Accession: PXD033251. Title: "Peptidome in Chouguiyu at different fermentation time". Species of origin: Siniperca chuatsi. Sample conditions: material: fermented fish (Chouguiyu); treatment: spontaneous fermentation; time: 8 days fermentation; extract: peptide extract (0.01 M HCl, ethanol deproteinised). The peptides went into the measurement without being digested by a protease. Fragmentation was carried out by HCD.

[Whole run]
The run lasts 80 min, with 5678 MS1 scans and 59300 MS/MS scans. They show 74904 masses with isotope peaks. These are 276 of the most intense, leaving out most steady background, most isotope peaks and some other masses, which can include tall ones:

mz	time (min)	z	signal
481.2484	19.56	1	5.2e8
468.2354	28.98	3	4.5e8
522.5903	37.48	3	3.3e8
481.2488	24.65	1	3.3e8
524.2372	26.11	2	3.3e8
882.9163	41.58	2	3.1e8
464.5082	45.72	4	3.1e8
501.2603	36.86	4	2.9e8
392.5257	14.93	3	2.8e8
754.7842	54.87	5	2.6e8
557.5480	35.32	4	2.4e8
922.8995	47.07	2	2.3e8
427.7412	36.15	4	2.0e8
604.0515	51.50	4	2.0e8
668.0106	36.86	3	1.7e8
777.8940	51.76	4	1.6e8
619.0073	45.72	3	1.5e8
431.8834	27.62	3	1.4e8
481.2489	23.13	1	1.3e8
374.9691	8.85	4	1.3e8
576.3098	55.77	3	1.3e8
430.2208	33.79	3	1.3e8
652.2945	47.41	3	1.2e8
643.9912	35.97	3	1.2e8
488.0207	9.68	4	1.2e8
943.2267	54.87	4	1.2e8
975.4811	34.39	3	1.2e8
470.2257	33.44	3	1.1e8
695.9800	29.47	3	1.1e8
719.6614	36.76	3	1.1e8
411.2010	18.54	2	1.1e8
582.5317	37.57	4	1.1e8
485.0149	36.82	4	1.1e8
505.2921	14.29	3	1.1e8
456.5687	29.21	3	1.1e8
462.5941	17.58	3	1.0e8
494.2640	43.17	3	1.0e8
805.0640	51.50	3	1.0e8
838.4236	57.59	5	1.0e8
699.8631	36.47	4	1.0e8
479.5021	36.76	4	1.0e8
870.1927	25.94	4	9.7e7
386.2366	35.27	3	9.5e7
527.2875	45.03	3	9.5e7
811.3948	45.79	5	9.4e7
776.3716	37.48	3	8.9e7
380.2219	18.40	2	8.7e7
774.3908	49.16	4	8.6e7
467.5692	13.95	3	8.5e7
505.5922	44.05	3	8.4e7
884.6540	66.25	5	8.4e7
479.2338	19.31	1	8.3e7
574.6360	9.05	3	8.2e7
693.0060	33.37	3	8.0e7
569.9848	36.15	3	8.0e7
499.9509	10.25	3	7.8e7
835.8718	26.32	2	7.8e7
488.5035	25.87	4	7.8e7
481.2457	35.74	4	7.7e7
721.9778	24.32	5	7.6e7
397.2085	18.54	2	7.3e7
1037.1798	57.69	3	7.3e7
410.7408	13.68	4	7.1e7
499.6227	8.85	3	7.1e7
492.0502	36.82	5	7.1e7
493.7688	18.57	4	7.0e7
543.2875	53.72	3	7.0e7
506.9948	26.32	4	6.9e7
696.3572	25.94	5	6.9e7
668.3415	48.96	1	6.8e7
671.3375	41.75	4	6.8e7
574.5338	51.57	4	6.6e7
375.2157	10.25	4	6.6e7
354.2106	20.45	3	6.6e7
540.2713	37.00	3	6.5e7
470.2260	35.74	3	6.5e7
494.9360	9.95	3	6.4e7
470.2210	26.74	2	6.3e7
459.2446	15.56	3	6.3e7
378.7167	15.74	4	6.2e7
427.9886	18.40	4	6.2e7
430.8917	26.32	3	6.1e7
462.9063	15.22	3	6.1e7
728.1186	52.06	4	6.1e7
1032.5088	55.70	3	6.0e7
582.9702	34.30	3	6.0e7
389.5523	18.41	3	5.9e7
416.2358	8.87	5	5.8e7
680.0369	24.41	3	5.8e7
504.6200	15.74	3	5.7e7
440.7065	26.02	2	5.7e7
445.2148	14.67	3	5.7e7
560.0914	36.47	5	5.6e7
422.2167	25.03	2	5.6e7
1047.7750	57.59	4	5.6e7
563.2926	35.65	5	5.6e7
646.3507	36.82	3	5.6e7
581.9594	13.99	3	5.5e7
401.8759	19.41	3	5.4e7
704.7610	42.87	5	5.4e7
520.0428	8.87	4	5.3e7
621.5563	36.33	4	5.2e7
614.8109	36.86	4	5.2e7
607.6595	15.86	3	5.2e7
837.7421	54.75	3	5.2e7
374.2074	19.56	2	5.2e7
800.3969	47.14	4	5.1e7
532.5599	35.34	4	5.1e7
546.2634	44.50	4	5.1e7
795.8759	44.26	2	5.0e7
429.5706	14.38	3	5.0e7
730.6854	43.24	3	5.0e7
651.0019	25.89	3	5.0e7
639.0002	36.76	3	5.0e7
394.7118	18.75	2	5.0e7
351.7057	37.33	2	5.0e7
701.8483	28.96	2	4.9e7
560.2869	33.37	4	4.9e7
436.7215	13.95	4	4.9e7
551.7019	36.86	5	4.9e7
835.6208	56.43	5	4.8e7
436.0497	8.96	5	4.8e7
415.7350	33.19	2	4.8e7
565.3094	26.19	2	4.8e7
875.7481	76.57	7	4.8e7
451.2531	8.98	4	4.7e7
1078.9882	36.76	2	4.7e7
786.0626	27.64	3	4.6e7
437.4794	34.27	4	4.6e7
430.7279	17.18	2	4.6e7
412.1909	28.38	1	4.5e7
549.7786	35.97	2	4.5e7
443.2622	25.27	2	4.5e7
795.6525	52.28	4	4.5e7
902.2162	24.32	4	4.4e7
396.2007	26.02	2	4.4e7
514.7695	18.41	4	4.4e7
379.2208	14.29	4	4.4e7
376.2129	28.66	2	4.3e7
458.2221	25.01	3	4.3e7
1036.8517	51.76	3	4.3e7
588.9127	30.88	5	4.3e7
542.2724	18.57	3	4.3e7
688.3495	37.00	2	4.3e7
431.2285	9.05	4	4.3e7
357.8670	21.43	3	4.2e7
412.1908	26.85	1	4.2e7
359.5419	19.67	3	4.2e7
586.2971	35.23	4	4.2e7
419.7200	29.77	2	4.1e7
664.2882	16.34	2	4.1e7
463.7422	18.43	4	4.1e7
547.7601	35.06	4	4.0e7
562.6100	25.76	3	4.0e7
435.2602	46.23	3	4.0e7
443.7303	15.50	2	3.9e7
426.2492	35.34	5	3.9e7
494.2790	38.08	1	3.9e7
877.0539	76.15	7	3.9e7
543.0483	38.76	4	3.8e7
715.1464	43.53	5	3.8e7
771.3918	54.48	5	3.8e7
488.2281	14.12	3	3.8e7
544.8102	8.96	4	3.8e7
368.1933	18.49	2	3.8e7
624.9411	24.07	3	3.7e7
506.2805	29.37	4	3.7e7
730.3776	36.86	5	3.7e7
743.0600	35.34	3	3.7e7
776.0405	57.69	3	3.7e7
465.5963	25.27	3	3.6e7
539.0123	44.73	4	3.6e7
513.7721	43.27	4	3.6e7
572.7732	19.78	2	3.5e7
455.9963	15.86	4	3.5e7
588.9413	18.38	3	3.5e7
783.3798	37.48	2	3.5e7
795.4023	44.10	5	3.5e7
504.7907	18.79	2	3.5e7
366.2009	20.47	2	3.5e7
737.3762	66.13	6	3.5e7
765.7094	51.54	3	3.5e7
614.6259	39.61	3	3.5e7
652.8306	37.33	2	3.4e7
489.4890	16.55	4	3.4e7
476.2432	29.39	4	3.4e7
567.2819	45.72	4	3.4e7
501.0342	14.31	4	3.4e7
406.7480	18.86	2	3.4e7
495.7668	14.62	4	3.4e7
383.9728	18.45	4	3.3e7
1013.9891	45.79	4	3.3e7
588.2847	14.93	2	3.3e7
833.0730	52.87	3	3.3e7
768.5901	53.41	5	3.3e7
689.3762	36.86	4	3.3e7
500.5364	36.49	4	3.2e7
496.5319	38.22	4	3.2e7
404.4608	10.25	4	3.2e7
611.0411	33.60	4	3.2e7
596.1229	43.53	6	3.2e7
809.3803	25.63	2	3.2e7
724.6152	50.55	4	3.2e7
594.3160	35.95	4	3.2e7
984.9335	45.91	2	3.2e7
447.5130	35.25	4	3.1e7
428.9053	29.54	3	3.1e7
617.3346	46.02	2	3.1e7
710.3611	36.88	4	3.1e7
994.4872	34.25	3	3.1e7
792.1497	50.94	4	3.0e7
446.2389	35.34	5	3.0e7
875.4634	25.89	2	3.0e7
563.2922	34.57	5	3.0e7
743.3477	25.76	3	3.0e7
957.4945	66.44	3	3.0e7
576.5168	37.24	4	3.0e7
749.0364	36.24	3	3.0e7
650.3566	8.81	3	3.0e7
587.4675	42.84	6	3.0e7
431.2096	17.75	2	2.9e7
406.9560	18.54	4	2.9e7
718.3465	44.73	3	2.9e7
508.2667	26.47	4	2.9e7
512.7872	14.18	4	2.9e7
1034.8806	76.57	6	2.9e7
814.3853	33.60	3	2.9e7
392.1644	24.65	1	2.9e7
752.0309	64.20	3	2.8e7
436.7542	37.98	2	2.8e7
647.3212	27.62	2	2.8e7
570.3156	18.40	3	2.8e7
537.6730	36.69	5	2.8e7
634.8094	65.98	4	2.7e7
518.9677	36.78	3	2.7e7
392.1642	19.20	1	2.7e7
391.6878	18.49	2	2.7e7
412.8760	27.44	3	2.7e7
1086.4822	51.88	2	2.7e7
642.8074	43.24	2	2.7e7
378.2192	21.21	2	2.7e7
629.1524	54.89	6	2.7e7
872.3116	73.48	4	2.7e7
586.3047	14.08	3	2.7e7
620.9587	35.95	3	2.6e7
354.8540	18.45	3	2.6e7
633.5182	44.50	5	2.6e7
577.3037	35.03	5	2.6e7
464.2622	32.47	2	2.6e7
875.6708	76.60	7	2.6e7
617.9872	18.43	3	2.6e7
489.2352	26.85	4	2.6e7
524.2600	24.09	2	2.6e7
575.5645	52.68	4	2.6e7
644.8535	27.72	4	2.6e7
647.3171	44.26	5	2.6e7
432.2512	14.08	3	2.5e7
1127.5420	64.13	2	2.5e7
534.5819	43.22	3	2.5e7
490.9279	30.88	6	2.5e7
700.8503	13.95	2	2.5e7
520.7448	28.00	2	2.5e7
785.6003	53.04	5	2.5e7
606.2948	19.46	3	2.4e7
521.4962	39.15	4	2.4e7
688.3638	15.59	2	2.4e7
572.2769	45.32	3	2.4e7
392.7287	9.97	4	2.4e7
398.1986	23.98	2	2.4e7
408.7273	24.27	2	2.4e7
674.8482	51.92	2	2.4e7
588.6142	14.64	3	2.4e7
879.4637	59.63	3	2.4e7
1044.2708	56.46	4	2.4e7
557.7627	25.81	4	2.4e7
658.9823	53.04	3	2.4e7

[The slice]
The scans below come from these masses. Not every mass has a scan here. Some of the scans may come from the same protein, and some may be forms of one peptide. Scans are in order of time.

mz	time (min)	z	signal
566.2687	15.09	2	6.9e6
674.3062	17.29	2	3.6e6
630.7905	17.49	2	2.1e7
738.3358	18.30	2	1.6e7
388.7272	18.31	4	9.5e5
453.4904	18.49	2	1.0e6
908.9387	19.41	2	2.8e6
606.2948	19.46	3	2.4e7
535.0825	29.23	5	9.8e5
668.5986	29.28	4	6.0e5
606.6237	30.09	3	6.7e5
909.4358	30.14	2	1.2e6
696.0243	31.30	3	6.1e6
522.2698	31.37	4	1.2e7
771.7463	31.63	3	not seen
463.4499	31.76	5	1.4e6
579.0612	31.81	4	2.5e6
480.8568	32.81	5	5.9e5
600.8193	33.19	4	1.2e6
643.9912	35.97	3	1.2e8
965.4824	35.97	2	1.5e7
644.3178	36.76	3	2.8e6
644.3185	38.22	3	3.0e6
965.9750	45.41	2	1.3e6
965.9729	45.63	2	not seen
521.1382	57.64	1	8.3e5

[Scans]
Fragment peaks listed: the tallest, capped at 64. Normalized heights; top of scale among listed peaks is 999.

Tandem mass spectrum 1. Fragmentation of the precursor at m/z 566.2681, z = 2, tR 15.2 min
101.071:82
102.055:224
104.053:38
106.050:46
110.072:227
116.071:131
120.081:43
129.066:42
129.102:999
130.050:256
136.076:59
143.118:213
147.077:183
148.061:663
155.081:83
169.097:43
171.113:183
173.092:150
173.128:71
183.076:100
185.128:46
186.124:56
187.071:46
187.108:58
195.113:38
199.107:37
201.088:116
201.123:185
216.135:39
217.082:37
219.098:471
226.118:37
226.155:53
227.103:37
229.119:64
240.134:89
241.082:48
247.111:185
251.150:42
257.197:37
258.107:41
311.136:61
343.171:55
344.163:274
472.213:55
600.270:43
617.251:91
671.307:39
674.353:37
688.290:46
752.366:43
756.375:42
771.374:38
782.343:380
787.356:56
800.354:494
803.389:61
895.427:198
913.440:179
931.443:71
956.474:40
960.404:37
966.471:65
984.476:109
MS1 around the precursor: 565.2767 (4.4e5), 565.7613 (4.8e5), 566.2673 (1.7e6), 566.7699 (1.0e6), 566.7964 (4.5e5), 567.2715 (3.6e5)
Candidates:
- EAQERADIAE | near certain
Protein: Fast skeletal muscle myosin heavy chain isoform 3 (G0YU50, Siniperca chuatsi)
Peaks accounted for: 101.071 = Q immonium, 102.055 = a(1), 130.050 = y(1)-H2O, 148.061 = y(1), 173.092 = a(2), 183.076 = b(2)-H2O, 185.128 = IA internal, 187.071 = AD internal, 201.088 = b(2), 201.123 = DI-CO internal, 219.098 = y(2), 229.119 = DI internal, 258.107 = QE internal, 311.136 = b(3)-H2O, 343.171 = b(6)^2+, 472.213 = ERAD internal, 674.353 = y(6), 782.343 = b(7)-H2O, 800.354 = b(7), 803.389 = y(7), 895.427 = b(8)-H2O, 913.440 = b(8), 931.443 = y(8), 956.474 = a(9), 966.471 = b(9)-H2O, 984.476 = b(9)

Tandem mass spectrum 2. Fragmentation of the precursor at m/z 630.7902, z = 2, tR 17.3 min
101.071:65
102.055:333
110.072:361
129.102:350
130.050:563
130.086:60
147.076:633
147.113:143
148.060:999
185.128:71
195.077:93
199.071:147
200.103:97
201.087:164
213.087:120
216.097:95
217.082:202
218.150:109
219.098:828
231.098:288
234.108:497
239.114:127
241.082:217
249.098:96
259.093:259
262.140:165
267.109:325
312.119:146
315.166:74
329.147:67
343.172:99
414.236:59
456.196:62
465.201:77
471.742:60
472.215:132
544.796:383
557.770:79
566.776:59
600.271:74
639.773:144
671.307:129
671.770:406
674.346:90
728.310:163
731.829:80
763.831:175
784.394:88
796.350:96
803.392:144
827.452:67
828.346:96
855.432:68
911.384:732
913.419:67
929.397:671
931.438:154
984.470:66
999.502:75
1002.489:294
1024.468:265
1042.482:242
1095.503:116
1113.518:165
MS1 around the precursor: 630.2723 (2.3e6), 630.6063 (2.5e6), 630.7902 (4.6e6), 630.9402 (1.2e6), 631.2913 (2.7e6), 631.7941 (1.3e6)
Compared with scan 1, this peptide measures about 129.04 Da heavier. Recurring here: scan 1's y(1), y(2), y(6) and y(7). Moved by the same mass: scan 1's b(7) to 929.397 (b(8) here), b(8) to 1042.482 (b(9) here), b(9) to 1113.518 (b(10) here).
Candidates:
- EEAQERADIAE | near certain
Protein: Fast skeletal muscle myosin heavy chain isoform 3 (G0YU50, Siniperca chuatsi)
Peaks accounted for: 101.071 = Q immonium, 102.055 = a(1), 130.050 = y(1)-H2O, 148.060 = y(1), 185.128 = IA internal, 200.103 = AQ internal, 201.087 = y(2)-H2O, 219.098 = y(2), 231.098 = a(2), 241.082 = b(2)-H2O, 259.093 = b(2), 312.119 = b(3)-H2O, 329.147 = EAQ internal, 343.172 = RAD internal, 456.196 = b(8)-H2O^2+, 465.201 = b(8)^2+, 472.215 = ERAD internal, 674.346 = y(6), 803.392 = y(7), 911.384 = b(8)-H2O, 929.397 = b(8), 984.470 = y(9)-H2O, 1002.489 = y(9), 1024.468 = b(9)-H2O, 1042.482 = b(9), 1095.503 = b(10)-H2O, 1113.518 = b(10)

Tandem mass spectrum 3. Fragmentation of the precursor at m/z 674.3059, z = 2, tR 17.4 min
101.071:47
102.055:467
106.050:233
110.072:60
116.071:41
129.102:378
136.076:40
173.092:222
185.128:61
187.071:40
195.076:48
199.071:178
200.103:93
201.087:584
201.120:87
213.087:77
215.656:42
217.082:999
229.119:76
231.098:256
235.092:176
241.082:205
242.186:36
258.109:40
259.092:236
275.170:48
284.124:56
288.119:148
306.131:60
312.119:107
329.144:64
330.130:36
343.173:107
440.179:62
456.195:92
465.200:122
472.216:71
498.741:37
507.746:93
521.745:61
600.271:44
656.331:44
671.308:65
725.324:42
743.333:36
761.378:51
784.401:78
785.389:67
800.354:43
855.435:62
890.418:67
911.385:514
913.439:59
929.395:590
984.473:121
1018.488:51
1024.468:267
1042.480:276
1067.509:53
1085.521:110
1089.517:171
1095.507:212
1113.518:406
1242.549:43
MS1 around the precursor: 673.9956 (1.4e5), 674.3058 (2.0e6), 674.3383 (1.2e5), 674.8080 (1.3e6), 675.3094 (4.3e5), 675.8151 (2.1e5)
Compared with scan 2, this peptide measures about 87.03 Da heavier. The peaks in common include scan 2's b(2), b(8), b(8)^2+, b(9) and b(10). Moved by the same mass: scan 2's y(1) to 235.092 (y(2) here), y(2) to 306.131 (y(3) here), y(6) to 761.378 (y(7) here), y(7) to 890.418 (y(8) here), y(9) to 1089.517 (y(10) here).
Candidates:
- EEAQERADIAES | near certain
Protein: Fast skeletal muscle myosin heavy chain isoform 3 (G0YU50, Siniperca chuatsi)
Peaks accounted for: 101.071 = Q immonium, 102.055 = a(1), 106.050 = y(1), 173.092 = EA-CO internal, 185.128 = IA internal, 187.071 = AD internal, 200.103 = AQ internal, 201.087 = EA internal, 217.082 = y(2)-H2O, 229.119 = DI internal, 231.098 = a(2), 235.092 = y(2), 241.082 = b(2)-H2O, 258.109 = QE internal, 259.092 = b(2), 288.119 = y(3)-H2O, 306.131 = y(3), 312.119 = b(3)-H2O, 329.144 = EAQ internal, 330.130 = b(3), 343.173 = RAD internal, 440.179 = b(4)-H2O, 456.195 = b(8)-H2O^2+, 465.200 = b(8)^2+, 472.216 = ERAD internal, 521.745 = b(9)^2+, 725.324 = b(6)-H2O, 743.333 = b(6), 761.378 = y(7), 890.418 = y(8), 911.385 = b(8)-H2O, 929.395 = b(8), 1018.488 = y(9), 1024.468 = b(9)-H2O, 1042.480 = b(9), 1085.521 = a(10), 1089.517 = y(10), 1095.507 = b(10)-H2O, 1113.518 = b(10), 1242.549 = b(11)

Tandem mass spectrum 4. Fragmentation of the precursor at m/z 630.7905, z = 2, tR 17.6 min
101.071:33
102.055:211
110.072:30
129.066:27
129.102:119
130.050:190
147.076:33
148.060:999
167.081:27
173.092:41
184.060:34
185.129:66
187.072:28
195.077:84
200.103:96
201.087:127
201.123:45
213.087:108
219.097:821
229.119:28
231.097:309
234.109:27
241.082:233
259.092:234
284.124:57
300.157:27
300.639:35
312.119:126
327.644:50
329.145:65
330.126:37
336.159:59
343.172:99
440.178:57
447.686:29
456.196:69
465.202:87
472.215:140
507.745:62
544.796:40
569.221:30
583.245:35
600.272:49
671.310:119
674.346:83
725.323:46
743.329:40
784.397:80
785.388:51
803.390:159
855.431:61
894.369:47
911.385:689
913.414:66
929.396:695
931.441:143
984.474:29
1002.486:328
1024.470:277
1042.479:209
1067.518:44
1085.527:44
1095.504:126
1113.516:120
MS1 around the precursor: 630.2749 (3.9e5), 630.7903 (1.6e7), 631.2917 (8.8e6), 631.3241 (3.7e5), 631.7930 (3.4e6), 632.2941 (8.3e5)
Same precursor as scan 2 and at about the same time. Recurring here: scan 2's b(8)^2+, b(9), b(10), y(1), y(2), y(6), y(7) and y(9).
Candidates:
- EEAQERADIAE | near certain
Protein: Fast skeletal muscle myosin heavy chain isoform 3 (G0YU50, Siniperca chuatsi)
Peaks accounted for: 101.071 = Q immonium, 102.055 = a(1), 130.050 = y(1)-H2O, 148.060 = y(1), 185.129 = IA internal, 187.072 = AD internal, 200.103 = AQ internal, 201.087 = y(2)-H2O, 201.123 = DI-CO internal, 219.097 = y(2), 229.119 = DI internal, 231.097 = a(2), 241.082 = b(2)-H2O, 259.092 = b(2), 300.157 = ADI internal, 312.119 = b(3)-H2O, 329.145 = EAQ internal, 330.126 = b(3), 343.172 = RAD internal, 440.178 = b(4)-H2O, 456.196 = b(8)-H2O^2+, 465.202 = b(8)^2+, 472.215 = ERAD internal, 569.221 = b(5)-H2O, 674.346 = y(6), 725.323 = b(6)-H2O, 743.329 = b(6), 803.390 = y(7), 911.385 = b(8)-H2O, 929.396 = b(8), 931.441 = y(8), 984.474 = y(9)-H2O, 1002.486 = y(9), 1024.470 = b(9)-H2O, 1042.479 = b(9), 1085.527 = a(10), 1095.504 = b(10)-H2O, 1113.516 = b(10)

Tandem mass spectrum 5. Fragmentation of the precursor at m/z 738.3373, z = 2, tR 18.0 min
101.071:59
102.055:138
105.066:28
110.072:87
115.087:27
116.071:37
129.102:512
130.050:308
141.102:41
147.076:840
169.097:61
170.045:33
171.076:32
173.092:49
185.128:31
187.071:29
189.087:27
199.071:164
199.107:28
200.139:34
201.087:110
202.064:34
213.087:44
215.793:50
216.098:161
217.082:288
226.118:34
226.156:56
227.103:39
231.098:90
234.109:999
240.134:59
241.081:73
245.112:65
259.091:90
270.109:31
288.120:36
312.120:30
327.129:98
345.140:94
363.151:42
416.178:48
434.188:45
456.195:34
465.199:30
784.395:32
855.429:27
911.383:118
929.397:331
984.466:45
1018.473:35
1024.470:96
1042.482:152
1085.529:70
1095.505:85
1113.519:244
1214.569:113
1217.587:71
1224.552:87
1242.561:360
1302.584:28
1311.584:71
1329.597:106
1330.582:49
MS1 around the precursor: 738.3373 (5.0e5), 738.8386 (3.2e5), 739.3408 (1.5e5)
Relative to scan 3, the neutral mass is about 128.06 Da heavier. Recurring here: scan 3's b(2), b(8), b(8)^2+, b(9), b(10) and b(11). Moved by the same mass: that scan's y(1) to 234.109 (y(2) here), y(2) to 363.151 (y(3) here), y(3) to 434.188 (y(4) here), y(8) to 1018.473 (y(9) here), y(10) to 1217.587 (y(11) here).
Candidates:
- EEAQERADIAESQ | near certain
Protein: Fast skeletal muscle myosin heavy chain isoform 3 (G0YU50, Siniperca chuatsi)
Peaks accounted for: 101.071 = Q immonium, 102.055 = a(1), 130.050 = y(1)-NH3, 147.076 = y(1), 173.092 = EA-CO internal, 185.128 = IA internal, 187.071 = AD internal, 201.087 = EA internal, 216.098 = y(2)-H2O, 217.082 = y(2)-NH3, 231.098 = a(2), 234.109 = y(2), 241.081 = b(2)-H2O, 259.091 = b(2), 270.109 = AES-H2O internal, 288.120 = AES internal, 312.120 = b(3)-H2O, 345.140 = y(3)-H2O, 363.151 = y(3), 416.178 = y(4)-H2O, 434.188 = y(4), 456.195 = b(8)-H2O^2+, 465.199 = b(8)^2+, 911.383 = b(8)-H2O, 929.397 = b(8), 1018.473 = y(9), 1024.470 = b(9)-H2O, 1042.482 = b(9), 1085.529 = a(10), 1095.505 = b(10)-H2O, 1113.519 = b(10), 1214.569 = a(11), 1217.587 = y(11), 1224.552 = b(11)-H2O, 1242.561 = b(11), 1311.584 = b(12)-H2O, 1329.597 = b(12)

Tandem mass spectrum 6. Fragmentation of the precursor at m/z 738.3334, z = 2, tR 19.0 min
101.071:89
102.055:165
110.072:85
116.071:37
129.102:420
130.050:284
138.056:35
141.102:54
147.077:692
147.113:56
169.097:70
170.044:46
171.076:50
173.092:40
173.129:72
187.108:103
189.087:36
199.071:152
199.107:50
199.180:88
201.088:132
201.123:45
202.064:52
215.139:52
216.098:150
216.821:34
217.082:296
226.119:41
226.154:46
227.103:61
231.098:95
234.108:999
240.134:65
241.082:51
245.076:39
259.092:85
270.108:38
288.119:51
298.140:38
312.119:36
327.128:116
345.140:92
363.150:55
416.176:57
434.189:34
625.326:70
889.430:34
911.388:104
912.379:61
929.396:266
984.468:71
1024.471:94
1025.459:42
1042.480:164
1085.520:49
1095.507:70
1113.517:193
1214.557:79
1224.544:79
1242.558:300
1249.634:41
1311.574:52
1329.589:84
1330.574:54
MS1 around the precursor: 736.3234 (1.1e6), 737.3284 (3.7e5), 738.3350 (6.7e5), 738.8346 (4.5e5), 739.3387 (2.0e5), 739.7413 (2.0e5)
The same precursor as scan 5. Shared peaks include that scan's b(9), b(10), b(11), b(12), y(1), y(2), y(3) and y(4).
Candidates:
- EEAQERADIAESQ | near certain
Protein: Fast skeletal muscle myosin heavy chain isoform 3 (G0YU50, Siniperca chuatsi)
Peaks accounted for: 101.071 = Q immonium, 102.055 = a(1), 130.050 = y(1)-NH3, 147.077 = y(1), 173.092 = EA-CO internal, 201.088 = EA internal, 216.098 = y(2)-H2O, 217.082 = y(2)-NH3, 231.098 = a(2), 234.108 = y(2), 241.082 = b(2)-H2O, 259.092 = b(2), 270.108 = AES-H2O internal, 288.119 = AES internal, 312.119 = b(3)-H2O, 345.140 = y(3)-H2O, 363.150 = y(3), 416.176 = y(4)-H2O, 434.189 = y(4), 889.430 = y(8), 911.388 = b(8)-H2O, 929.396 = b(8), 1024.471 = b(9)-H2O, 1025.459 = b(9)-NH3, 1042.480 = b(9), 1085.520 = a(10), 1095.507 = b(10)-H2O, 1113.517 = b(10), 1214.557 = a(11), 1224.544 = b(11)-H2O, 1242.558 = b(11), 1311.574 = b(12)-H2O, 1329.589 = b(12)

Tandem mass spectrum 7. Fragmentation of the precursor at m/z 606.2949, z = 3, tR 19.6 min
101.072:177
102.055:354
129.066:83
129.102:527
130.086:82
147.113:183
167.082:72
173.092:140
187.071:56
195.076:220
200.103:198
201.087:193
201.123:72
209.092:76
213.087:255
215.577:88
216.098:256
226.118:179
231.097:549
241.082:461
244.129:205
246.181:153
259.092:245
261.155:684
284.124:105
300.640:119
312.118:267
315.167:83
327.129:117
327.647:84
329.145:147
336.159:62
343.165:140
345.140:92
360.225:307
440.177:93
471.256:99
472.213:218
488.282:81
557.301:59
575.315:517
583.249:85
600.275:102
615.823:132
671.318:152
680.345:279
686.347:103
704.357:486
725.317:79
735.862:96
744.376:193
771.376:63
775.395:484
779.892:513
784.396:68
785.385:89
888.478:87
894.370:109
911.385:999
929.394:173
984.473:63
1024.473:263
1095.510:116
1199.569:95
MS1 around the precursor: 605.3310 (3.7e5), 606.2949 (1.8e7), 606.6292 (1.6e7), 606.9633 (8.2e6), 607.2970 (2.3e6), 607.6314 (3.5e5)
Relative to scan 5, the neutral mass is about 341.20 Da heavier. Shared peaks include that scan's b(2) and b(8). Moved by the same mass: scan 5's y(1) to 488.282 (y(4) here), y(2) to 575.315 (y(5) here), y(3) to 704.357 (y(6) here), y(4) to 775.395 (y(7) here).
Candidates:
- EEAQERADIAESQVNK | near certain
Protein: Fast skeletal muscle myosin heavy chain isoform 3 (G0YU50, Siniperca chuatsi)
Peaks accounted for: 101.072 = Q immonium, 102.055 = a(1), 129.102 = y(1)-H2O, 130.086 = y(1)-NH3, 147.113 = y(1), 173.092 = EA-CO internal, 187.071 = AD internal, 200.103 = AQ internal, 201.087 = EA internal, 216.098 = SQ internal, 231.097 = a(2), 241.082 = b(2)-H2O, 244.129 = y(2)-NH3, 259.092 = b(2), 261.155 = y(2), 312.118 = b(3)-H2O, 315.167 = SQV internal, 327.129 = ESQ-H2O internal, 329.145 = EAQ internal, 345.140 = ESQ internal, 360.225 = y(3), 440.177 = b(4)-H2O, 471.256 = y(4)-NH3, 472.213 = ERAD internal, 488.282 = y(4), 557.301 = y(5)-H2O, 575.315 = y(5), 615.823 = y(11)^2+, 680.345 = y(12)^2+, 686.347 = y(6)-H2O, 704.357 = y(6), 725.317 = b(6)-H2O, 735.862 = y(13)-NH3^2+, 744.376 = y(13)^2+, 771.376 = y(14)-NH3^2+, 775.395 = y(7), 779.892 = y(14)^2+, 888.478 = y(8), 911.385 = b(8)-H2O, 929.394 = b(8), 1024.473 = b(9)-H2O, 1095.510 = b(10)-H2O

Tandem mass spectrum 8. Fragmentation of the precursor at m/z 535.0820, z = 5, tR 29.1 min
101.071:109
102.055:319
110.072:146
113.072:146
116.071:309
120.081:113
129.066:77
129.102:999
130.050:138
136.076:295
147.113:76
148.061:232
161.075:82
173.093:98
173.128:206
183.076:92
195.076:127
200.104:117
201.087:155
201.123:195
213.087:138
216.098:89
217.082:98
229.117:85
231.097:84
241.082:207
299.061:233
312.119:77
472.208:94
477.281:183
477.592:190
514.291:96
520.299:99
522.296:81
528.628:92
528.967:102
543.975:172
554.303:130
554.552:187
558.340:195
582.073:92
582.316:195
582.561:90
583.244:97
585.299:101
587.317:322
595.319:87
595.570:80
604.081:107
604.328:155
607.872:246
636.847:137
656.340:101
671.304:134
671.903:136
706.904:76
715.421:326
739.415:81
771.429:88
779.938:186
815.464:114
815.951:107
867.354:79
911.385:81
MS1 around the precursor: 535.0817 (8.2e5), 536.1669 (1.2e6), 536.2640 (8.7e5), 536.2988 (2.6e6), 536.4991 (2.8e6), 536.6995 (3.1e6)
Candidates:
- EEAQERADIAESQVNKLRVKSRD | very likely
Protein: Fast skeletal muscle myosin heavy chain isoform 3 (G0YU50, Siniperca chuatsi)
Peaks accounted for: 101.071 = Q immonium, 102.055 = a(1), 231.097 = a(2), 241.082 = b(2)-H2O, 312.119 = b(3)-H2O, 477.281 = y(12)^3+, 520.299 = y(13)^3+, 543.975 = y(14)^3+, 558.340 = y(9)^2+, 587.317 = y(5)-NH3, 607.872 = y(10)^2+, 671.903 = y(11)^2+, 706.904 = y(12)-NH3^2+, 715.421 = y(12)^2+, 771.429 = y(13)-NH3^2+, 779.938 = y(13)^2+, 815.464 = y(14)^2+, 911.385 = b(8)-H2O

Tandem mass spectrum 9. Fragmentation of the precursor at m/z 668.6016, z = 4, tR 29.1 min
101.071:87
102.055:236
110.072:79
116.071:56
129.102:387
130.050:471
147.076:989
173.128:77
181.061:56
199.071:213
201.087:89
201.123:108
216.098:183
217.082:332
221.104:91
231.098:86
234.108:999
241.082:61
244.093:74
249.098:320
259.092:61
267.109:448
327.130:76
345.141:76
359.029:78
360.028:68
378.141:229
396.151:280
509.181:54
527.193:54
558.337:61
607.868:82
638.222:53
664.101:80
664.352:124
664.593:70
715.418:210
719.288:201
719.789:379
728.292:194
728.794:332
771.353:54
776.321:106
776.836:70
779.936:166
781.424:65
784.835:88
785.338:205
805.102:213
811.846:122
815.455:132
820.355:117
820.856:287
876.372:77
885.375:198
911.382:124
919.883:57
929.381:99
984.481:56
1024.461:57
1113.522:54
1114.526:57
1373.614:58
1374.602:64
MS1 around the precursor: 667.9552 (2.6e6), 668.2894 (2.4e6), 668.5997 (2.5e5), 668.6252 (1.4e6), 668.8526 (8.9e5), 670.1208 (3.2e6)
The same neutral mass as scan 8, at another charge and at about the same time. Recurring here: that scan's y(9)^2+, y(10)^2+, y(12)^2+, y(13)^2+ and y(14)^2+.
Candidates:
- EEAQERADIAESQVNKLRVKSRD | very likely
Protein: Fast skeletal muscle myosin heavy chain isoform 3 (G0YU50, Siniperca chuatsi)
Peaks accounted for: 101.071 = Q immonium, 102.055 = a(1), 231.098 = a(2), 241.082 = b(2)-H2O, 259.092 = b(2), 558.337 = y(9)^2+, 607.868 = y(10)^2+, 664.101 = prec-H2O^4+, 664.352 = prec-H2O^4+ 13C, 715.418 = y(12)^2+, 779.936 = y(13)^2+, 781.424 = y(20)^3+, 805.102 = y(21)^3+, 815.455 = y(14)^2+, 911.382 = b(8)-H2O, 1024.461 = b(9)-H2O, 1113.522 = b(10), 1114.526 = b(10) 13C

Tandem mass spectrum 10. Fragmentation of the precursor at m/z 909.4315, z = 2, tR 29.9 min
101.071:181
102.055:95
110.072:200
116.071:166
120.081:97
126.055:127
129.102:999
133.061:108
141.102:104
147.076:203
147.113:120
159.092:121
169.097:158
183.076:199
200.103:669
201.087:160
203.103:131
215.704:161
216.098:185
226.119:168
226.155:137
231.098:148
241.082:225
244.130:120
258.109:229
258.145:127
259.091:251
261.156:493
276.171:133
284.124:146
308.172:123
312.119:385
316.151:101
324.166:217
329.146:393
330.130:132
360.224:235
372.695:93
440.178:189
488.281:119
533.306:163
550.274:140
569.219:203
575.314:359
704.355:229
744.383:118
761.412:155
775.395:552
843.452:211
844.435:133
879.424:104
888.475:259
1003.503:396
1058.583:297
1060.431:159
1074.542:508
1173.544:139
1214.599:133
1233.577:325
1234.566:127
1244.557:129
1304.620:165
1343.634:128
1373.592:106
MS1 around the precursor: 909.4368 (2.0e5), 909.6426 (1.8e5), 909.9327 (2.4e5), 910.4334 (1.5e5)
Candidates:
- EEAEERADIAESQVNK | near certain
Protein: Fast skeletal muscle myosin heavy chain isoform 3 (G0YU50, Siniperca chuatsi) (or a close relative)
Peaks accounted for: 101.071 = Q immonium, 102.055 = a(1), 129.102 = y(1)-H2O, 147.113 = y(1), 231.098 = a(2), 241.082 = b(2)-H2O, 244.130 = y(2)-NH3, 259.091 = b(2), 261.156 = y(2), 312.119 = b(3)-H2O, 330.130 = b(3), 360.224 = y(3), 488.281 = y(4), 575.314 = y(5), 704.355 = y(6), 775.395 = y(7), 888.475 = y(8), 1003.503 = y(9), 1074.542 = y(10)

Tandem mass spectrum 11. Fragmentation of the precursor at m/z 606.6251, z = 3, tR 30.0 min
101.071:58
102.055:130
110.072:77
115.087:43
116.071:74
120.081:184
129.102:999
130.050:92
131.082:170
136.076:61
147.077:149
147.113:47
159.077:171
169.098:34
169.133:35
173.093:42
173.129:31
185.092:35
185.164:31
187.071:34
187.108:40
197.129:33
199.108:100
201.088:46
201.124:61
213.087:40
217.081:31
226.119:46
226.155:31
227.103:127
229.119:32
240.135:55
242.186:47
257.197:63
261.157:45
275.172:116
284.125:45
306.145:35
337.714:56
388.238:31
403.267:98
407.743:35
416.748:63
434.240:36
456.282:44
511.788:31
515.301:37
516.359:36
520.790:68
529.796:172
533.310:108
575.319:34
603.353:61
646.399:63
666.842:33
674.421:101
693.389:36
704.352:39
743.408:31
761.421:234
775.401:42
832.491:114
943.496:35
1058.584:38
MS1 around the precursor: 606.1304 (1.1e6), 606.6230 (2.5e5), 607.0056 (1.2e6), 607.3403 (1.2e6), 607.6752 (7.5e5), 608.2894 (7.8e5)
Same neutral mass as scan 10, in a different charge state and at about the same time. Shared peaks include that scan's y(1), y(2), y(5), y(6) and y(7).
Candidates:
- EEAEERADIAESQVNK | very likely
Protein: Fast skeletal muscle myosin heavy chain isoform 3 (G0YU50, Siniperca chuatsi) (or a close relative)
Peaks accounted for: 101.071 = Q immonium, 102.055 = a(1), 129.102 = y(1)-H2O, 131.082 = y(2)^2+, 147.113 = y(1), 261.157 = y(2), 575.319 = y(5), 704.352 = y(6), 775.401 = y(7)

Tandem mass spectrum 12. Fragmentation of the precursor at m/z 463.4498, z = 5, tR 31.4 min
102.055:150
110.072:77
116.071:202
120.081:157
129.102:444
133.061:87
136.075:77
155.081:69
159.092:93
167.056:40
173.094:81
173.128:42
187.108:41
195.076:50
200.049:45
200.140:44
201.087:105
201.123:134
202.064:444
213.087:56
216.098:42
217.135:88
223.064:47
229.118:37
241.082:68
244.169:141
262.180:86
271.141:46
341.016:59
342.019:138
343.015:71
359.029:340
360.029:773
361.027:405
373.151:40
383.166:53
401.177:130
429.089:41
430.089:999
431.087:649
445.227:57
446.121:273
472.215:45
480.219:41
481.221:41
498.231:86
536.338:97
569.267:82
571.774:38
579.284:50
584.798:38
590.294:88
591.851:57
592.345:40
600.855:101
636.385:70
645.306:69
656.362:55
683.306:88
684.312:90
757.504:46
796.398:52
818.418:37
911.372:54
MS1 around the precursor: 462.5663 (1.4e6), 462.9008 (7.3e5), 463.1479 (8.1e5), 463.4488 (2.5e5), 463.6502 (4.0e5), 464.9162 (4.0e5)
Against scan 8, this peptide measures about 358.16 Da lighter. Shifted by that mass, divided by the ion's charge: scan 8's y(12)^2+ to 536.338 (y(9)^2+ here), y(13)^2+ to 600.855 (y(10)^2+ here), y(14)^2+ to 636.385 (y(11)^2+ here).
Candidates:
- EEAQERADIAESQVNKLRVK | toss-up
Protein: Fast skeletal muscle myosin heavy chain isoform 3 (G0YU50, Siniperca chuatsi), if the peptide is right
Peaks accounted for: 102.055 = a(1), 129.102 = y(1)-H2O, 241.082 = b(2)-H2O, 536.338 = y(9)^2+, 591.851 = y(10)-H2O^2+, 592.345 = y(10)-NH3^2+, 600.855 = y(10)^2+, 636.385 = y(11)^2+, 757.504 = y(6), 911.372 = b(8)-H2O

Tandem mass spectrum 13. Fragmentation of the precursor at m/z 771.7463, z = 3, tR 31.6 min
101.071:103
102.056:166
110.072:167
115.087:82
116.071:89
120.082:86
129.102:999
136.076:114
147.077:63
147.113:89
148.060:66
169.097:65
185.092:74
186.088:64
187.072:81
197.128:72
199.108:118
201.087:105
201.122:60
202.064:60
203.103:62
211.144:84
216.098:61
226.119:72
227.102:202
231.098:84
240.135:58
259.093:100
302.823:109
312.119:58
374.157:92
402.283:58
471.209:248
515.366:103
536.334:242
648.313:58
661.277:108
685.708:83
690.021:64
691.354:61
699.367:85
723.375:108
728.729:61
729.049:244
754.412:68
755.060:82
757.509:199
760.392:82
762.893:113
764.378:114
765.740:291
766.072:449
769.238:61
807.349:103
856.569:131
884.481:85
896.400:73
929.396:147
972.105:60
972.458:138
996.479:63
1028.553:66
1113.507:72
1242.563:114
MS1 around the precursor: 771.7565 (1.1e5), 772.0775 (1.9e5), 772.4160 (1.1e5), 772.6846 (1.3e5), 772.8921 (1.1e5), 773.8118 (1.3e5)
Against scan 9, the neutral mass is about 358.16 Da lighter. The peaks in common include that scan's b(2) and b(10). Moved by the same mass, divided by the ion's charge: scan 9's y(12)^2+ to 536.334 (y(9)^2+ here).
Candidates:
- EEAQERADIAESQVNKLRVK | very likely
Protein: Fast skeletal muscle myosin heavy chain isoform 3 (G0YU50, Siniperca chuatsi)
Peaks accounted for: 101.071 = Q immonium, 102.056 = a(1), 129.102 = y(1)-H2O, 147.113 = y(1), 231.098 = a(2), 259.093 = b(2), 312.119 = b(3)-H2O, 402.283 = y(3), 515.366 = y(4), 536.334 = y(9)^2+, 728.729 = y(19)^3+, 757.509 = y(6), 765.740 = prec-H2O^3+, 766.072 = prec-NH3^3+, 856.569 = y(7), 929.396 = b(8), 1113.507 = b(10), 1242.563 = b(11)

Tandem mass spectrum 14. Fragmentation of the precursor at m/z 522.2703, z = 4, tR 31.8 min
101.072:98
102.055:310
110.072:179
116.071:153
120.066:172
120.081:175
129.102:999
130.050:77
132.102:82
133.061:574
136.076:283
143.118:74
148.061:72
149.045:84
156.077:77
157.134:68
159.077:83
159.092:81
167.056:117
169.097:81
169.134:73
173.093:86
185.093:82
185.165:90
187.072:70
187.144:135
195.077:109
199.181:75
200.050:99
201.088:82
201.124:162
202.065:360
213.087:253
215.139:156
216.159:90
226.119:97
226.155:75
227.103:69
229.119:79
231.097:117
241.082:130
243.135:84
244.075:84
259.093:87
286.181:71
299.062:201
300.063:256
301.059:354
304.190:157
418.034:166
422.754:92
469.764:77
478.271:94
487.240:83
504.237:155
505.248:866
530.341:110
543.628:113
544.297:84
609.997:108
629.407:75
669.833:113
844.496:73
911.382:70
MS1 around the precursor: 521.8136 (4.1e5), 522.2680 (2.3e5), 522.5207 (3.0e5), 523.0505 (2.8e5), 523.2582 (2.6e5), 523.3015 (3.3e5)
Compared with scan 13, the neutral mass is about 227.16 Da lighter. Shared peaks include that scan's b(2). Shifted by that mass, divided by the ion's charge: scan 13's y(6) to 530.341 (y(4) here), y(7) to 629.407 (y(5) here), y(9)^2+ to 422.754 (y(7)^2+ here).
Candidates:
- EEAQERADIAESQVNKLR | very likely
Protein: Fast skeletal muscle myosin heavy chain isoform 3 (G0YU50, Siniperca chuatsi)
Peaks accounted for: 101.072 = Q immonium, 102.055 = a(1), 231.097 = a(2), 241.082 = b(2)-H2O, 259.093 = b(2), 422.754 = y(7)^2+, 478.271 = y(8)-H2O^2+, 530.341 = y(4), 543.628 = y(14)^3+, 609.997 = y(16)^3+, 629.407 = y(5), 844.496 = y(7), 911.382 = b(8)-H2O

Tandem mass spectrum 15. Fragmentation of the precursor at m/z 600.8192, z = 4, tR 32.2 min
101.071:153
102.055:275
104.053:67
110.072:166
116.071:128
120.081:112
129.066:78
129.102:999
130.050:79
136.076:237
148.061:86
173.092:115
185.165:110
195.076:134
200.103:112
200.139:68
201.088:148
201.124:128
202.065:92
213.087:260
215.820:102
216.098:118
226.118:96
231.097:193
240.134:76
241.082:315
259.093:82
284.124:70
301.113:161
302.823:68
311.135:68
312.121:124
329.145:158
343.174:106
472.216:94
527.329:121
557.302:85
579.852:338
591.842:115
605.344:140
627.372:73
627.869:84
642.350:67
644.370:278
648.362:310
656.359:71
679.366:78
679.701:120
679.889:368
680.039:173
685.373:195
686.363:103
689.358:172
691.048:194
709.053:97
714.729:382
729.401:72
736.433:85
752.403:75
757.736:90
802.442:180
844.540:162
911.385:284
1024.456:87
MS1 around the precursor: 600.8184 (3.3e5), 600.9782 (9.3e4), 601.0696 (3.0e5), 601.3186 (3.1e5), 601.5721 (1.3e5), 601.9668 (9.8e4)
Against scan 13, this peptide measures about 87.03 Da heavier. Recurring here: scan 13's b(2). Shifted by that mass, divided by the ion's charge: scan 13's y(6) to 844.540 (y(7) here), y(9)^2+ to 579.852 (y(10)^2+ here), y(19)^3+ to 757.736 (y(20)^3+ here).
Candidates:
- EEAQERADIAESQVNKLRVKS | near certain
Protein: Fast skeletal muscle myosin heavy chain isoform 3 (G0YU50, Siniperca chuatsi)
Peaks accounted for: 101.071 = Q immonium, 102.055 = a(1), 231.097 = a(2), 241.082 = b(2)-H2O, 259.093 = b(2), 311.135 = EAQ-H2O internal, 312.121 = b(3)-H2O, 329.145 = EAQ internal, 343.174 = RAD internal, 472.216 = ERAD internal, 527.329 = y(9)-H2O^2+, 579.852 = y(10)^2+, 605.344 = y(16)^3+, 644.370 = y(11)^2+, 648.362 = y(17)^3+, 679.889 = y(12)^2+, 691.048 = y(18)^3+, 714.729 = y(19)^3+, 736.433 = y(13)^2+, 757.736 = y(20)^3+, 844.540 = y(7), 911.385 = b(8)-H2O, 1024.456 = b(9)-H2O

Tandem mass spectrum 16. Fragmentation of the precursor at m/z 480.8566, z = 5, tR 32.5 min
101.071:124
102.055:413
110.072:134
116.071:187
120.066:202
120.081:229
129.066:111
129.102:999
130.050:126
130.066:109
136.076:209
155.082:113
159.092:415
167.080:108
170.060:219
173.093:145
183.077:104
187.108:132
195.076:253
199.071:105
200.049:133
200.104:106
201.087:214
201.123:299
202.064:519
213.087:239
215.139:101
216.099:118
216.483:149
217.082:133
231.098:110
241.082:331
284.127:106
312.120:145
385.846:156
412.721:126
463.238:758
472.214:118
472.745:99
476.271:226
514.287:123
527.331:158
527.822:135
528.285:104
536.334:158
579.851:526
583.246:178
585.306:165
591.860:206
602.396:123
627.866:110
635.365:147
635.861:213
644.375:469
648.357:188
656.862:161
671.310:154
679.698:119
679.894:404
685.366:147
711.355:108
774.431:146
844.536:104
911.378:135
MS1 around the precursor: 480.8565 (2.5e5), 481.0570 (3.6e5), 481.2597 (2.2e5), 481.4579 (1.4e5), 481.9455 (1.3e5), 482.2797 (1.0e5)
The same neutral mass as scan 15, at another charge and at about the same time. Shared peaks include that scan's y(7), y(10)^2+, y(11)^2+, y(12)^2+ and y(17)^3+.
Candidates:
- EEAQERADIAESQVNKLRVKS | very likely
Protein: Fast skeletal muscle myosin heavy chain isoform 3 (G0YU50, Siniperca chuatsi)
Peaks accounted for: 101.071 = Q immonium, 102.055 = a(1), 231.098 = a(2), 241.082 = b(2)-H2O, 312.120 = b(3)-H2O, 472.214 = ERAD internal, 527.331 = y(9)-H2O^2+, 527.822 = y(9)-NH3^2+, 536.334 = y(9)^2+, 579.851 = y(10)^2+, 602.396 = y(5), 635.365 = y(11)-H2O^2+, 635.861 = y(11)-NH3^2+, 644.375 = y(11)^2+, 648.357 = y(17)^3+, 679.894 = y(12)^2+, 844.536 = y(7), 911.378 = b(8)-H2O

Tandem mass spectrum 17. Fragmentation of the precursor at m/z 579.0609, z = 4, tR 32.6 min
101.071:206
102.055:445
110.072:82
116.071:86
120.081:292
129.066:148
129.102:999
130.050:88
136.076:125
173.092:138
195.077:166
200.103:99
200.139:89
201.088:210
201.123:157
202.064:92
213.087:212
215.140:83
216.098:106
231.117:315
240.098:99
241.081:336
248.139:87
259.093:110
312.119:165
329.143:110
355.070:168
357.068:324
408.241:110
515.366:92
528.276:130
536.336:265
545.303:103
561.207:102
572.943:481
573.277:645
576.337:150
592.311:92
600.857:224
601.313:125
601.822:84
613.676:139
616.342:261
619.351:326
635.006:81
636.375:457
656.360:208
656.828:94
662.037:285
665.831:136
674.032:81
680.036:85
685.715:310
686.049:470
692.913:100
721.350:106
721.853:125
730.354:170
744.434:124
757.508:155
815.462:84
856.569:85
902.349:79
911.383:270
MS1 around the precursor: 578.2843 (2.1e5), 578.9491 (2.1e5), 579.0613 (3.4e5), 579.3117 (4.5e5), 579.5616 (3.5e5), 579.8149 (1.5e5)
Same neutral mass as scan 13, at another charge. Recurring here: scan 13's b(2), y(4), y(6), y(7) and y(9)^2+.
Candidates:
- EEAQERADIAESQVNKLRVK | near certain
Protein: Fast skeletal muscle myosin heavy chain isoform 3 (G0YU50, Siniperca chuatsi)
Peaks accounted for: 101.071 = Q immonium, 102.055 = a(1), 129.102 = y(1)-H2O, 241.081 = b(2)-H2O, 259.093 = b(2), 312.119 = b(3)-H2O, 329.143 = EAQ internal, 515.366 = y(4), 536.336 = y(9)^2+, 576.337 = y(15)^3+, 600.857 = y(10)^2+, 619.351 = y(16)^3+, 636.375 = y(11)^2+, 662.037 = y(17)^3+, 685.715 = y(18)^3+, 686.049 = y(18)^3+ 13C, 692.913 = y(12)^2+, 757.508 = y(6), 856.569 = y(7), 911.383 = b(8)-H2O

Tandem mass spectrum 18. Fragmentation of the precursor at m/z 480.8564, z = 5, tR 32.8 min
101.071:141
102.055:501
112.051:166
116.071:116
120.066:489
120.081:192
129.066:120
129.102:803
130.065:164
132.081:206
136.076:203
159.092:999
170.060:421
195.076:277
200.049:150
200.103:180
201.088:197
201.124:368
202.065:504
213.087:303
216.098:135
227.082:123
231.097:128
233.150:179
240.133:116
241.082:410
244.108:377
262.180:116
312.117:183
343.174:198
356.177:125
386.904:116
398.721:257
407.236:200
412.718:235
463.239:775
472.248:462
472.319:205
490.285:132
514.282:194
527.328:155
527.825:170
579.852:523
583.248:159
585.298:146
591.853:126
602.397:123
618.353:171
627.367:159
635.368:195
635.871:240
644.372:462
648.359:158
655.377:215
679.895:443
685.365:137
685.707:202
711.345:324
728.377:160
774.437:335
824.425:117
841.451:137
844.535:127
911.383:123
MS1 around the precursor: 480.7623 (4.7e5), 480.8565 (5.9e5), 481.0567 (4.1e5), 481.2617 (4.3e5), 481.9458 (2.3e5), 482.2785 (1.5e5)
The same precursor as scan 16 and at about the same time. The peaks in common include scan 16's y(5), y(7), y(10)^2+, y(11)^2+, y(12)^2+ and y(17)^3+.
Candidates:
- EEAQERADIAESQVNKLRVKS | very likely
Protein: Fast skeletal muscle myosin heavy chain isoform 3 (G0YU50, Siniperca chuatsi)
Peaks accounted for: 101.071 = Q immonium, 102.055 = a(1), 231.097 = a(2), 241.082 = b(2)-H2O, 312.117 = b(3)-H2O, 343.174 = RAD internal, 386.904 = y(10)^3+, 527.328 = y(9)-H2O^2+, 527.825 = y(9)-NH3^2+, 579.852 = y(10)^2+, 602.397 = y(5), 635.368 = y(11)-H2O^2+, 635.871 = y(11)-H2O^2+ 13C, 644.372 = y(11)^2+, 648.359 = y(17)^3+, 679.895 = y(12)^2+, 844.535 = y(7), 911.383 = b(8)-H2O

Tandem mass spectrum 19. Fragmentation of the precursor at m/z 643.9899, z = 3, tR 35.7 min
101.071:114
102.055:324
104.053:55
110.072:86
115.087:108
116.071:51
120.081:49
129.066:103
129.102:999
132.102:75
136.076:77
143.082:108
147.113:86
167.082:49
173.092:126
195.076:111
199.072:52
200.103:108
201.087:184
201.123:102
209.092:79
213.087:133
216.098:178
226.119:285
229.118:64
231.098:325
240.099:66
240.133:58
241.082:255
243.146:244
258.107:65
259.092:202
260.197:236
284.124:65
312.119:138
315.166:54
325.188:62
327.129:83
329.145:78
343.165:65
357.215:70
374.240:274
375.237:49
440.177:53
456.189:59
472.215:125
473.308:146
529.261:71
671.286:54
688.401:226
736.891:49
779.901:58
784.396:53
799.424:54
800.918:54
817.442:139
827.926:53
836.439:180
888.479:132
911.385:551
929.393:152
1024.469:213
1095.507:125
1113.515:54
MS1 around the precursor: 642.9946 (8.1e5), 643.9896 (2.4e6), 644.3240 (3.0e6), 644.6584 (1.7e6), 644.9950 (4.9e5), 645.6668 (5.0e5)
Against scan 7, the neutral mass is about 113.09 Da heavier. Recurring here: scan 7's b(2) and b(8). Shifted by that mass: that scan's y(1) to 260.197 (y(2) here), y(2) to 374.240 (y(3) here), y(3) to 473.308 (y(4) here), y(5) to 688.401 (y(6) here), y(6) to 817.442 (y(7) here).
Candidates:
- EEAQERADIAESQVNKL | near certain
Protein: Fast skeletal muscle myosin heavy chain isoform 3 (G0YU50, Siniperca chuatsi)
Peaks accounted for: 101.071 = Q immonium, 102.055 = a(1), 132.102 = y(1), 173.092 = EA-CO internal, 200.103 = AQ internal, 201.087 = EA internal, 201.123 = DI-CO internal, 216.098 = SQ internal, 229.118 = DI internal, 231.098 = a(2), 240.099 = QE-H2O internal, 241.082 = b(2)-H2O, 243.146 = NK internal, 258.107 = QE internal, 259.092 = b(2), 260.197 = y(2), 312.119 = b(3)-H2O, 315.166 = SQV internal, 329.145 = EAQ internal, 357.215 = y(3)-NH3, 374.240 = y(3), 440.177 = b(4)-H2O, 472.215 = ERAD internal, 473.308 = y(4), 688.401 = y(6), 736.891 = y(13)^2+, 799.424 = y(7)-H2O, 800.918 = y(14)^2+, 817.442 = y(7), 827.926 = y(15)-NH3^2+, 836.439 = y(15)^2+, 888.479 = y(8), 911.385 = b(8)-H2O, 929.393 = b(8), 1024.469 = b(9)-H2O, 1095.507 = b(10)-H2O, 1113.515 = b(10)

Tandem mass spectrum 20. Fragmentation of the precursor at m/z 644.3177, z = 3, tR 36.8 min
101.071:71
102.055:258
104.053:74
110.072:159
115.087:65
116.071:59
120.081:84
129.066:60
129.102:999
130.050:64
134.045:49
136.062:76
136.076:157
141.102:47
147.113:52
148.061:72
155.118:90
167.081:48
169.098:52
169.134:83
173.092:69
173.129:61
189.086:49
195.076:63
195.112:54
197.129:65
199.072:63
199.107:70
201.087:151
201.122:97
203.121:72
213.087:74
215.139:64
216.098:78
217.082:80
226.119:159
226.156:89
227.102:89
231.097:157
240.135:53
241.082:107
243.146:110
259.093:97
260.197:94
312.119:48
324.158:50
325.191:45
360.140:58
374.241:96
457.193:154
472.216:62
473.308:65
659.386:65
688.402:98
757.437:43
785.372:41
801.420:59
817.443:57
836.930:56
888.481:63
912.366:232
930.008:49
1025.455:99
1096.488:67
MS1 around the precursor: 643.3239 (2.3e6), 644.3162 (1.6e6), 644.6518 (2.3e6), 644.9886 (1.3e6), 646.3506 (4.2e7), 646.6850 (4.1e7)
Compared with scan 11, the neutral mass is about 113.08 Da heavier. Shifted by that mass: that scan's y(1) to 260.197 (y(2) here), y(2) to 374.241 (y(3) here), y(5) to 688.402 (y(6) here), y(6) to 817.443 (y(7) here), y(7) to 888.481 (y(8) here).
Candidates:
- EEAEERADIAESQVNKL | near certain
Protein: Fast skeletal muscle myosin heavy chain isoform 3 (G0YU50, Siniperca chuatsi) (or a close relative)
Peaks accounted for: 101.071 = Q immonium, 102.055 = a(1), 231.097 = a(2), 241.082 = b(2)-H2O, 259.093 = b(2), 260.197 = y(2), 312.119 = b(3)-H2O, 374.241 = y(3), 472.216 = ERAD internal, 473.308 = y(4), 688.402 = y(6), 801.420 = y(14)^2+, 817.443 = y(7), 836.930 = y(15)^2+, 888.481 = y(8), 912.366 = b(8)-H2O, 1025.455 = b(9)-H2O, 1096.488 = b(10)-H2O

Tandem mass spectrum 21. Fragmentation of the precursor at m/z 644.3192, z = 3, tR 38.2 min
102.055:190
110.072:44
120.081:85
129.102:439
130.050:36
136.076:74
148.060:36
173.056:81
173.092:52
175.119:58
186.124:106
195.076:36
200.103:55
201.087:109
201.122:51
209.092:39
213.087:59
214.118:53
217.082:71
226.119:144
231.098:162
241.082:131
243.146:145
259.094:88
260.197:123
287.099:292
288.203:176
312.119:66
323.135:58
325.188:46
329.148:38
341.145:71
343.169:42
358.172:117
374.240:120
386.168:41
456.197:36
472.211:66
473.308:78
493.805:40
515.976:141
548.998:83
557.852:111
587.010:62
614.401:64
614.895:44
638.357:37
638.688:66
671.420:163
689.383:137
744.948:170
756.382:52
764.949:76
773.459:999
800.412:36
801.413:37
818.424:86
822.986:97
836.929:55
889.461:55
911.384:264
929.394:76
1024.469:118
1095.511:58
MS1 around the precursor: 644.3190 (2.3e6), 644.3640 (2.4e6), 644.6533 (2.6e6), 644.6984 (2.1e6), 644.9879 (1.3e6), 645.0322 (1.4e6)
The same precursor as scan 20. Recurring here: that scan's b(2), y(2), y(3), y(4), y(14)^2+ and y(15)^2+.
Candidates:
- EEAEERADIAESQVNKL | very likely
Protein: Fast skeletal muscle myosin heavy chain isoform 3 (G0YU50, Siniperca chuatsi) (or a close relative)
Peaks accounted for: 102.055 = a(1), 231.098 = a(2), 241.082 = b(2)-H2O, 259.094 = b(2), 260.197 = y(2), 312.119 = b(3)-H2O, 374.240 = y(3), 473.308 = y(4), 800.412 = y(7)-NH3, 801.413 = y(14)^2+, 836.929 = y(15)^2+

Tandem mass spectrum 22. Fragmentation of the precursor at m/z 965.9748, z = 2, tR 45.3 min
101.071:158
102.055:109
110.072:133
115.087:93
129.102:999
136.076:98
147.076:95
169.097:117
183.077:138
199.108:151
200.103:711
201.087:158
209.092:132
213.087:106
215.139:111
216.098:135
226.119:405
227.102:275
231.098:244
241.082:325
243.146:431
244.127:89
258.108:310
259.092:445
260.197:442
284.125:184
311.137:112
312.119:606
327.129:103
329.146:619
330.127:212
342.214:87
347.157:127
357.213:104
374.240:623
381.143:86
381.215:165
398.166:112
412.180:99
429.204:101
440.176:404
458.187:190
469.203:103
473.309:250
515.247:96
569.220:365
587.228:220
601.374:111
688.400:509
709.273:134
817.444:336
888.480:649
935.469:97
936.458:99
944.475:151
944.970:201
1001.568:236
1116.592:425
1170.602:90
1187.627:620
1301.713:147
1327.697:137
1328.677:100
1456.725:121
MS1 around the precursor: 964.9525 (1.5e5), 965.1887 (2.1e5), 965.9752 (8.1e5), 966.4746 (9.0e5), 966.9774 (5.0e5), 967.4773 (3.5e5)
Same neutral mass as scan 21, at another charge, but 7 min later. The peaks in common include that scan's b(2), y(2), y(3) and y(4).
Candidates:
- EEAEERADIAESQVNKL | near certain
Protein: Fast skeletal muscle myosin heavy chain isoform 3 (G0YU50, Siniperca chuatsi) (or a close relative)
Peaks accounted for: 101.071 = Q immonium, 102.055 = a(1), 183.077 = EA-H2O internal, 201.087 = EA internal, 216.098 = SQ internal, 231.098 = a(2), 241.082 = b(2)-H2O, 243.146 = NK internal, 259.092 = b(2), 260.197 = y(2), 312.119 = b(3)-H2O, 330.127 = b(3), 342.214 = VNK internal, 357.213 = y(3)-NH3, 374.240 = y(3), 473.309 = y(4), 601.374 = y(5), 688.400 = y(6), 817.444 = y(7), 888.480 = y(8), 1001.568 = y(9), 1116.592 = y(10), 1170.602 = y(11)-NH3, 1187.627 = y(11)

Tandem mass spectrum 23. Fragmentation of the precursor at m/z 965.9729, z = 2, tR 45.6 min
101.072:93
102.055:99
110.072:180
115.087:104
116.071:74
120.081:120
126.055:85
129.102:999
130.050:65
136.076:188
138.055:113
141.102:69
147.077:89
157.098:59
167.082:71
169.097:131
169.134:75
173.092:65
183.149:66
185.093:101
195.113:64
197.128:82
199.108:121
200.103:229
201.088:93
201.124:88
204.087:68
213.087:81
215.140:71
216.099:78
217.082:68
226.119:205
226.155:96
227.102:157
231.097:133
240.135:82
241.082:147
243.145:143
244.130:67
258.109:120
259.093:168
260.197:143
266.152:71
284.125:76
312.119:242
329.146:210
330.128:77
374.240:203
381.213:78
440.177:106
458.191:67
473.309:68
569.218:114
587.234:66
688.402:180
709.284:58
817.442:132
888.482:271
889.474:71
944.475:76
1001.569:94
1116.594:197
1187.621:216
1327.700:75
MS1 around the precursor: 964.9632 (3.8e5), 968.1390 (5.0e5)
The same neutral mass as scan 20, in a different charge state, but 9 min later. Shared peaks include scan 20's b(2), y(2), y(3), y(4), y(6), y(7) and y(8).
Candidates:
- EEAEERADIAESQVNKL | near certain
Protein: Fast skeletal muscle myosin heavy chain isoform 3 (G0YU50, Siniperca chuatsi) (or a close relative)
Peaks accounted for: 101.072 = Q immonium, 102.055 = a(1), 231.097 = a(2), 241.082 = b(2)-H2O, 259.093 = b(2), 260.197 = y(2), 312.119 = b(3)-H2O, 330.128 = b(3), 374.240 = y(3), 473.309 = y(4), 688.402 = y(6), 817.442 = y(7), 888.482 = y(8), 1001.569 = y(9), 1116.594 = y(10), 1187.621 = y(11)

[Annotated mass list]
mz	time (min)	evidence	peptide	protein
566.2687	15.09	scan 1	EAQERADIAE	Fast skeletal muscle myosin heavy chain isoform 3 (G0YU50)
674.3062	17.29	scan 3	EEAQERADIAES	Fast skeletal muscle myosin heavy chain isoform 3 (G0YU50)
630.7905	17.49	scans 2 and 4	EEAQERADIAE	Fast skeletal muscle myosin heavy chain isoform 3 (G0YU50)
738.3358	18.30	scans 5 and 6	EEAQERADIAESQ	Fast skeletal muscle myosin heavy chain isoform 3 (G0YU50)
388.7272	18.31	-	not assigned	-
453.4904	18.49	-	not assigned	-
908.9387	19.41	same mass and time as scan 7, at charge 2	EEAQERADIAESQVNK	Fast skeletal muscle myosin heavy chain isoform 3 (G0YU50)
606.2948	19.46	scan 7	EEAQERADIAESQVNK	Fast skeletal muscle myosin heavy chain isoform 3 (G0YU50)
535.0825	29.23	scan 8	EEAQERADIAESQVNKLRVKSRD	Fast skeletal muscle myosin heavy chain isoform 3 (G0YU50)
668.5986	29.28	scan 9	EEAQERADIAESQVNKLRVKSRD	Fast skeletal muscle myosin heavy chain isoform 3 (G0YU50)
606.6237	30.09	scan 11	EEAEERADIAESQVNK	Fast skeletal muscle myosin heavy chain isoform 3 (G0YU50) (or a close relative)
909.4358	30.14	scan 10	EEAEERADIAESQVNK	Fast skeletal muscle myosin heavy chain isoform 3 (G0YU50) (or a close relative)
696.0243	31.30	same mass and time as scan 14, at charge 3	EEAQERADIAESQVNKLR	Fast skeletal muscle myosin heavy chain isoform 3 (G0YU50)
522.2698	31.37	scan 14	EEAQERADIAESQVNKLR	Fast skeletal muscle myosin heavy chain isoform 3 (G0YU50)
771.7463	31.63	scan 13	EEAQERADIAESQVNKLRVK	Fast skeletal muscle myosin heavy chain isoform 3 (G0YU50)
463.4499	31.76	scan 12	EEAQERADIAESQVNKLRVK (uncertain)	Fast skeletal muscle myosin heavy chain isoform 3 (G0YU50), if the peptide is right
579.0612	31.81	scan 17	EEAQERADIAESQVNKLRVK	Fast skeletal muscle myosin heavy chain isoform 3 (G0YU50)
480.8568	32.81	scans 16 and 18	EEAQERADIAESQVNKLRVKS	Fast skeletal muscle myosin heavy chain isoform 3 (G0YU50)
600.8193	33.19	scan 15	EEAQERADIAESQVNKLRVKS	Fast skeletal muscle myosin heavy chain isoform 3 (G0YU50)
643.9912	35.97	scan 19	EEAQERADIAESQVNKL	Fast skeletal muscle myosin heavy chain isoform 3 (G0YU50)
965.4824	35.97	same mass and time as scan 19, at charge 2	EEAQERADIAESQVNKL	Fast skeletal muscle myosin heavy chain isoform 3 (G0YU50)
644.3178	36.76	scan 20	EEAEERADIAESQVNKL	Fast skeletal muscle myosin heavy chain isoform 3 (G0YU50) (or a close relative)
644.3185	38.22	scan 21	EEAEERADIAESQVNKL	Fast skeletal muscle myosin heavy chain isoform 3 (G0YU50) (or a close relative)
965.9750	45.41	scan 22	EEAEERADIAESQVNKL	Fast skeletal muscle myosin heavy chain isoform 3 (G0YU50) (or a close relative)
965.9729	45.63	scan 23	EEAEERADIAESQVNKL	Fast skeletal muscle myosin heavy chain isoform 3 (G0YU50) (or a close relative)
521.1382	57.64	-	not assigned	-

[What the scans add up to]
- Scans 1, 2, 3, 4, 5, 6, 7, 8, 9, 10, 11, 13, 14, 15, 16, 17, 18, 19, 20, 21, 22 and 23: 12 peptides of Fast skeletal muscle myosin heavy chain isoform 3 (G0YU50, Siniperca chuatsi). These scans cover residues 1907-1929 of its 1937 residues. 2 of the peptides could also come from a close relative. Scan 12 may belong here too.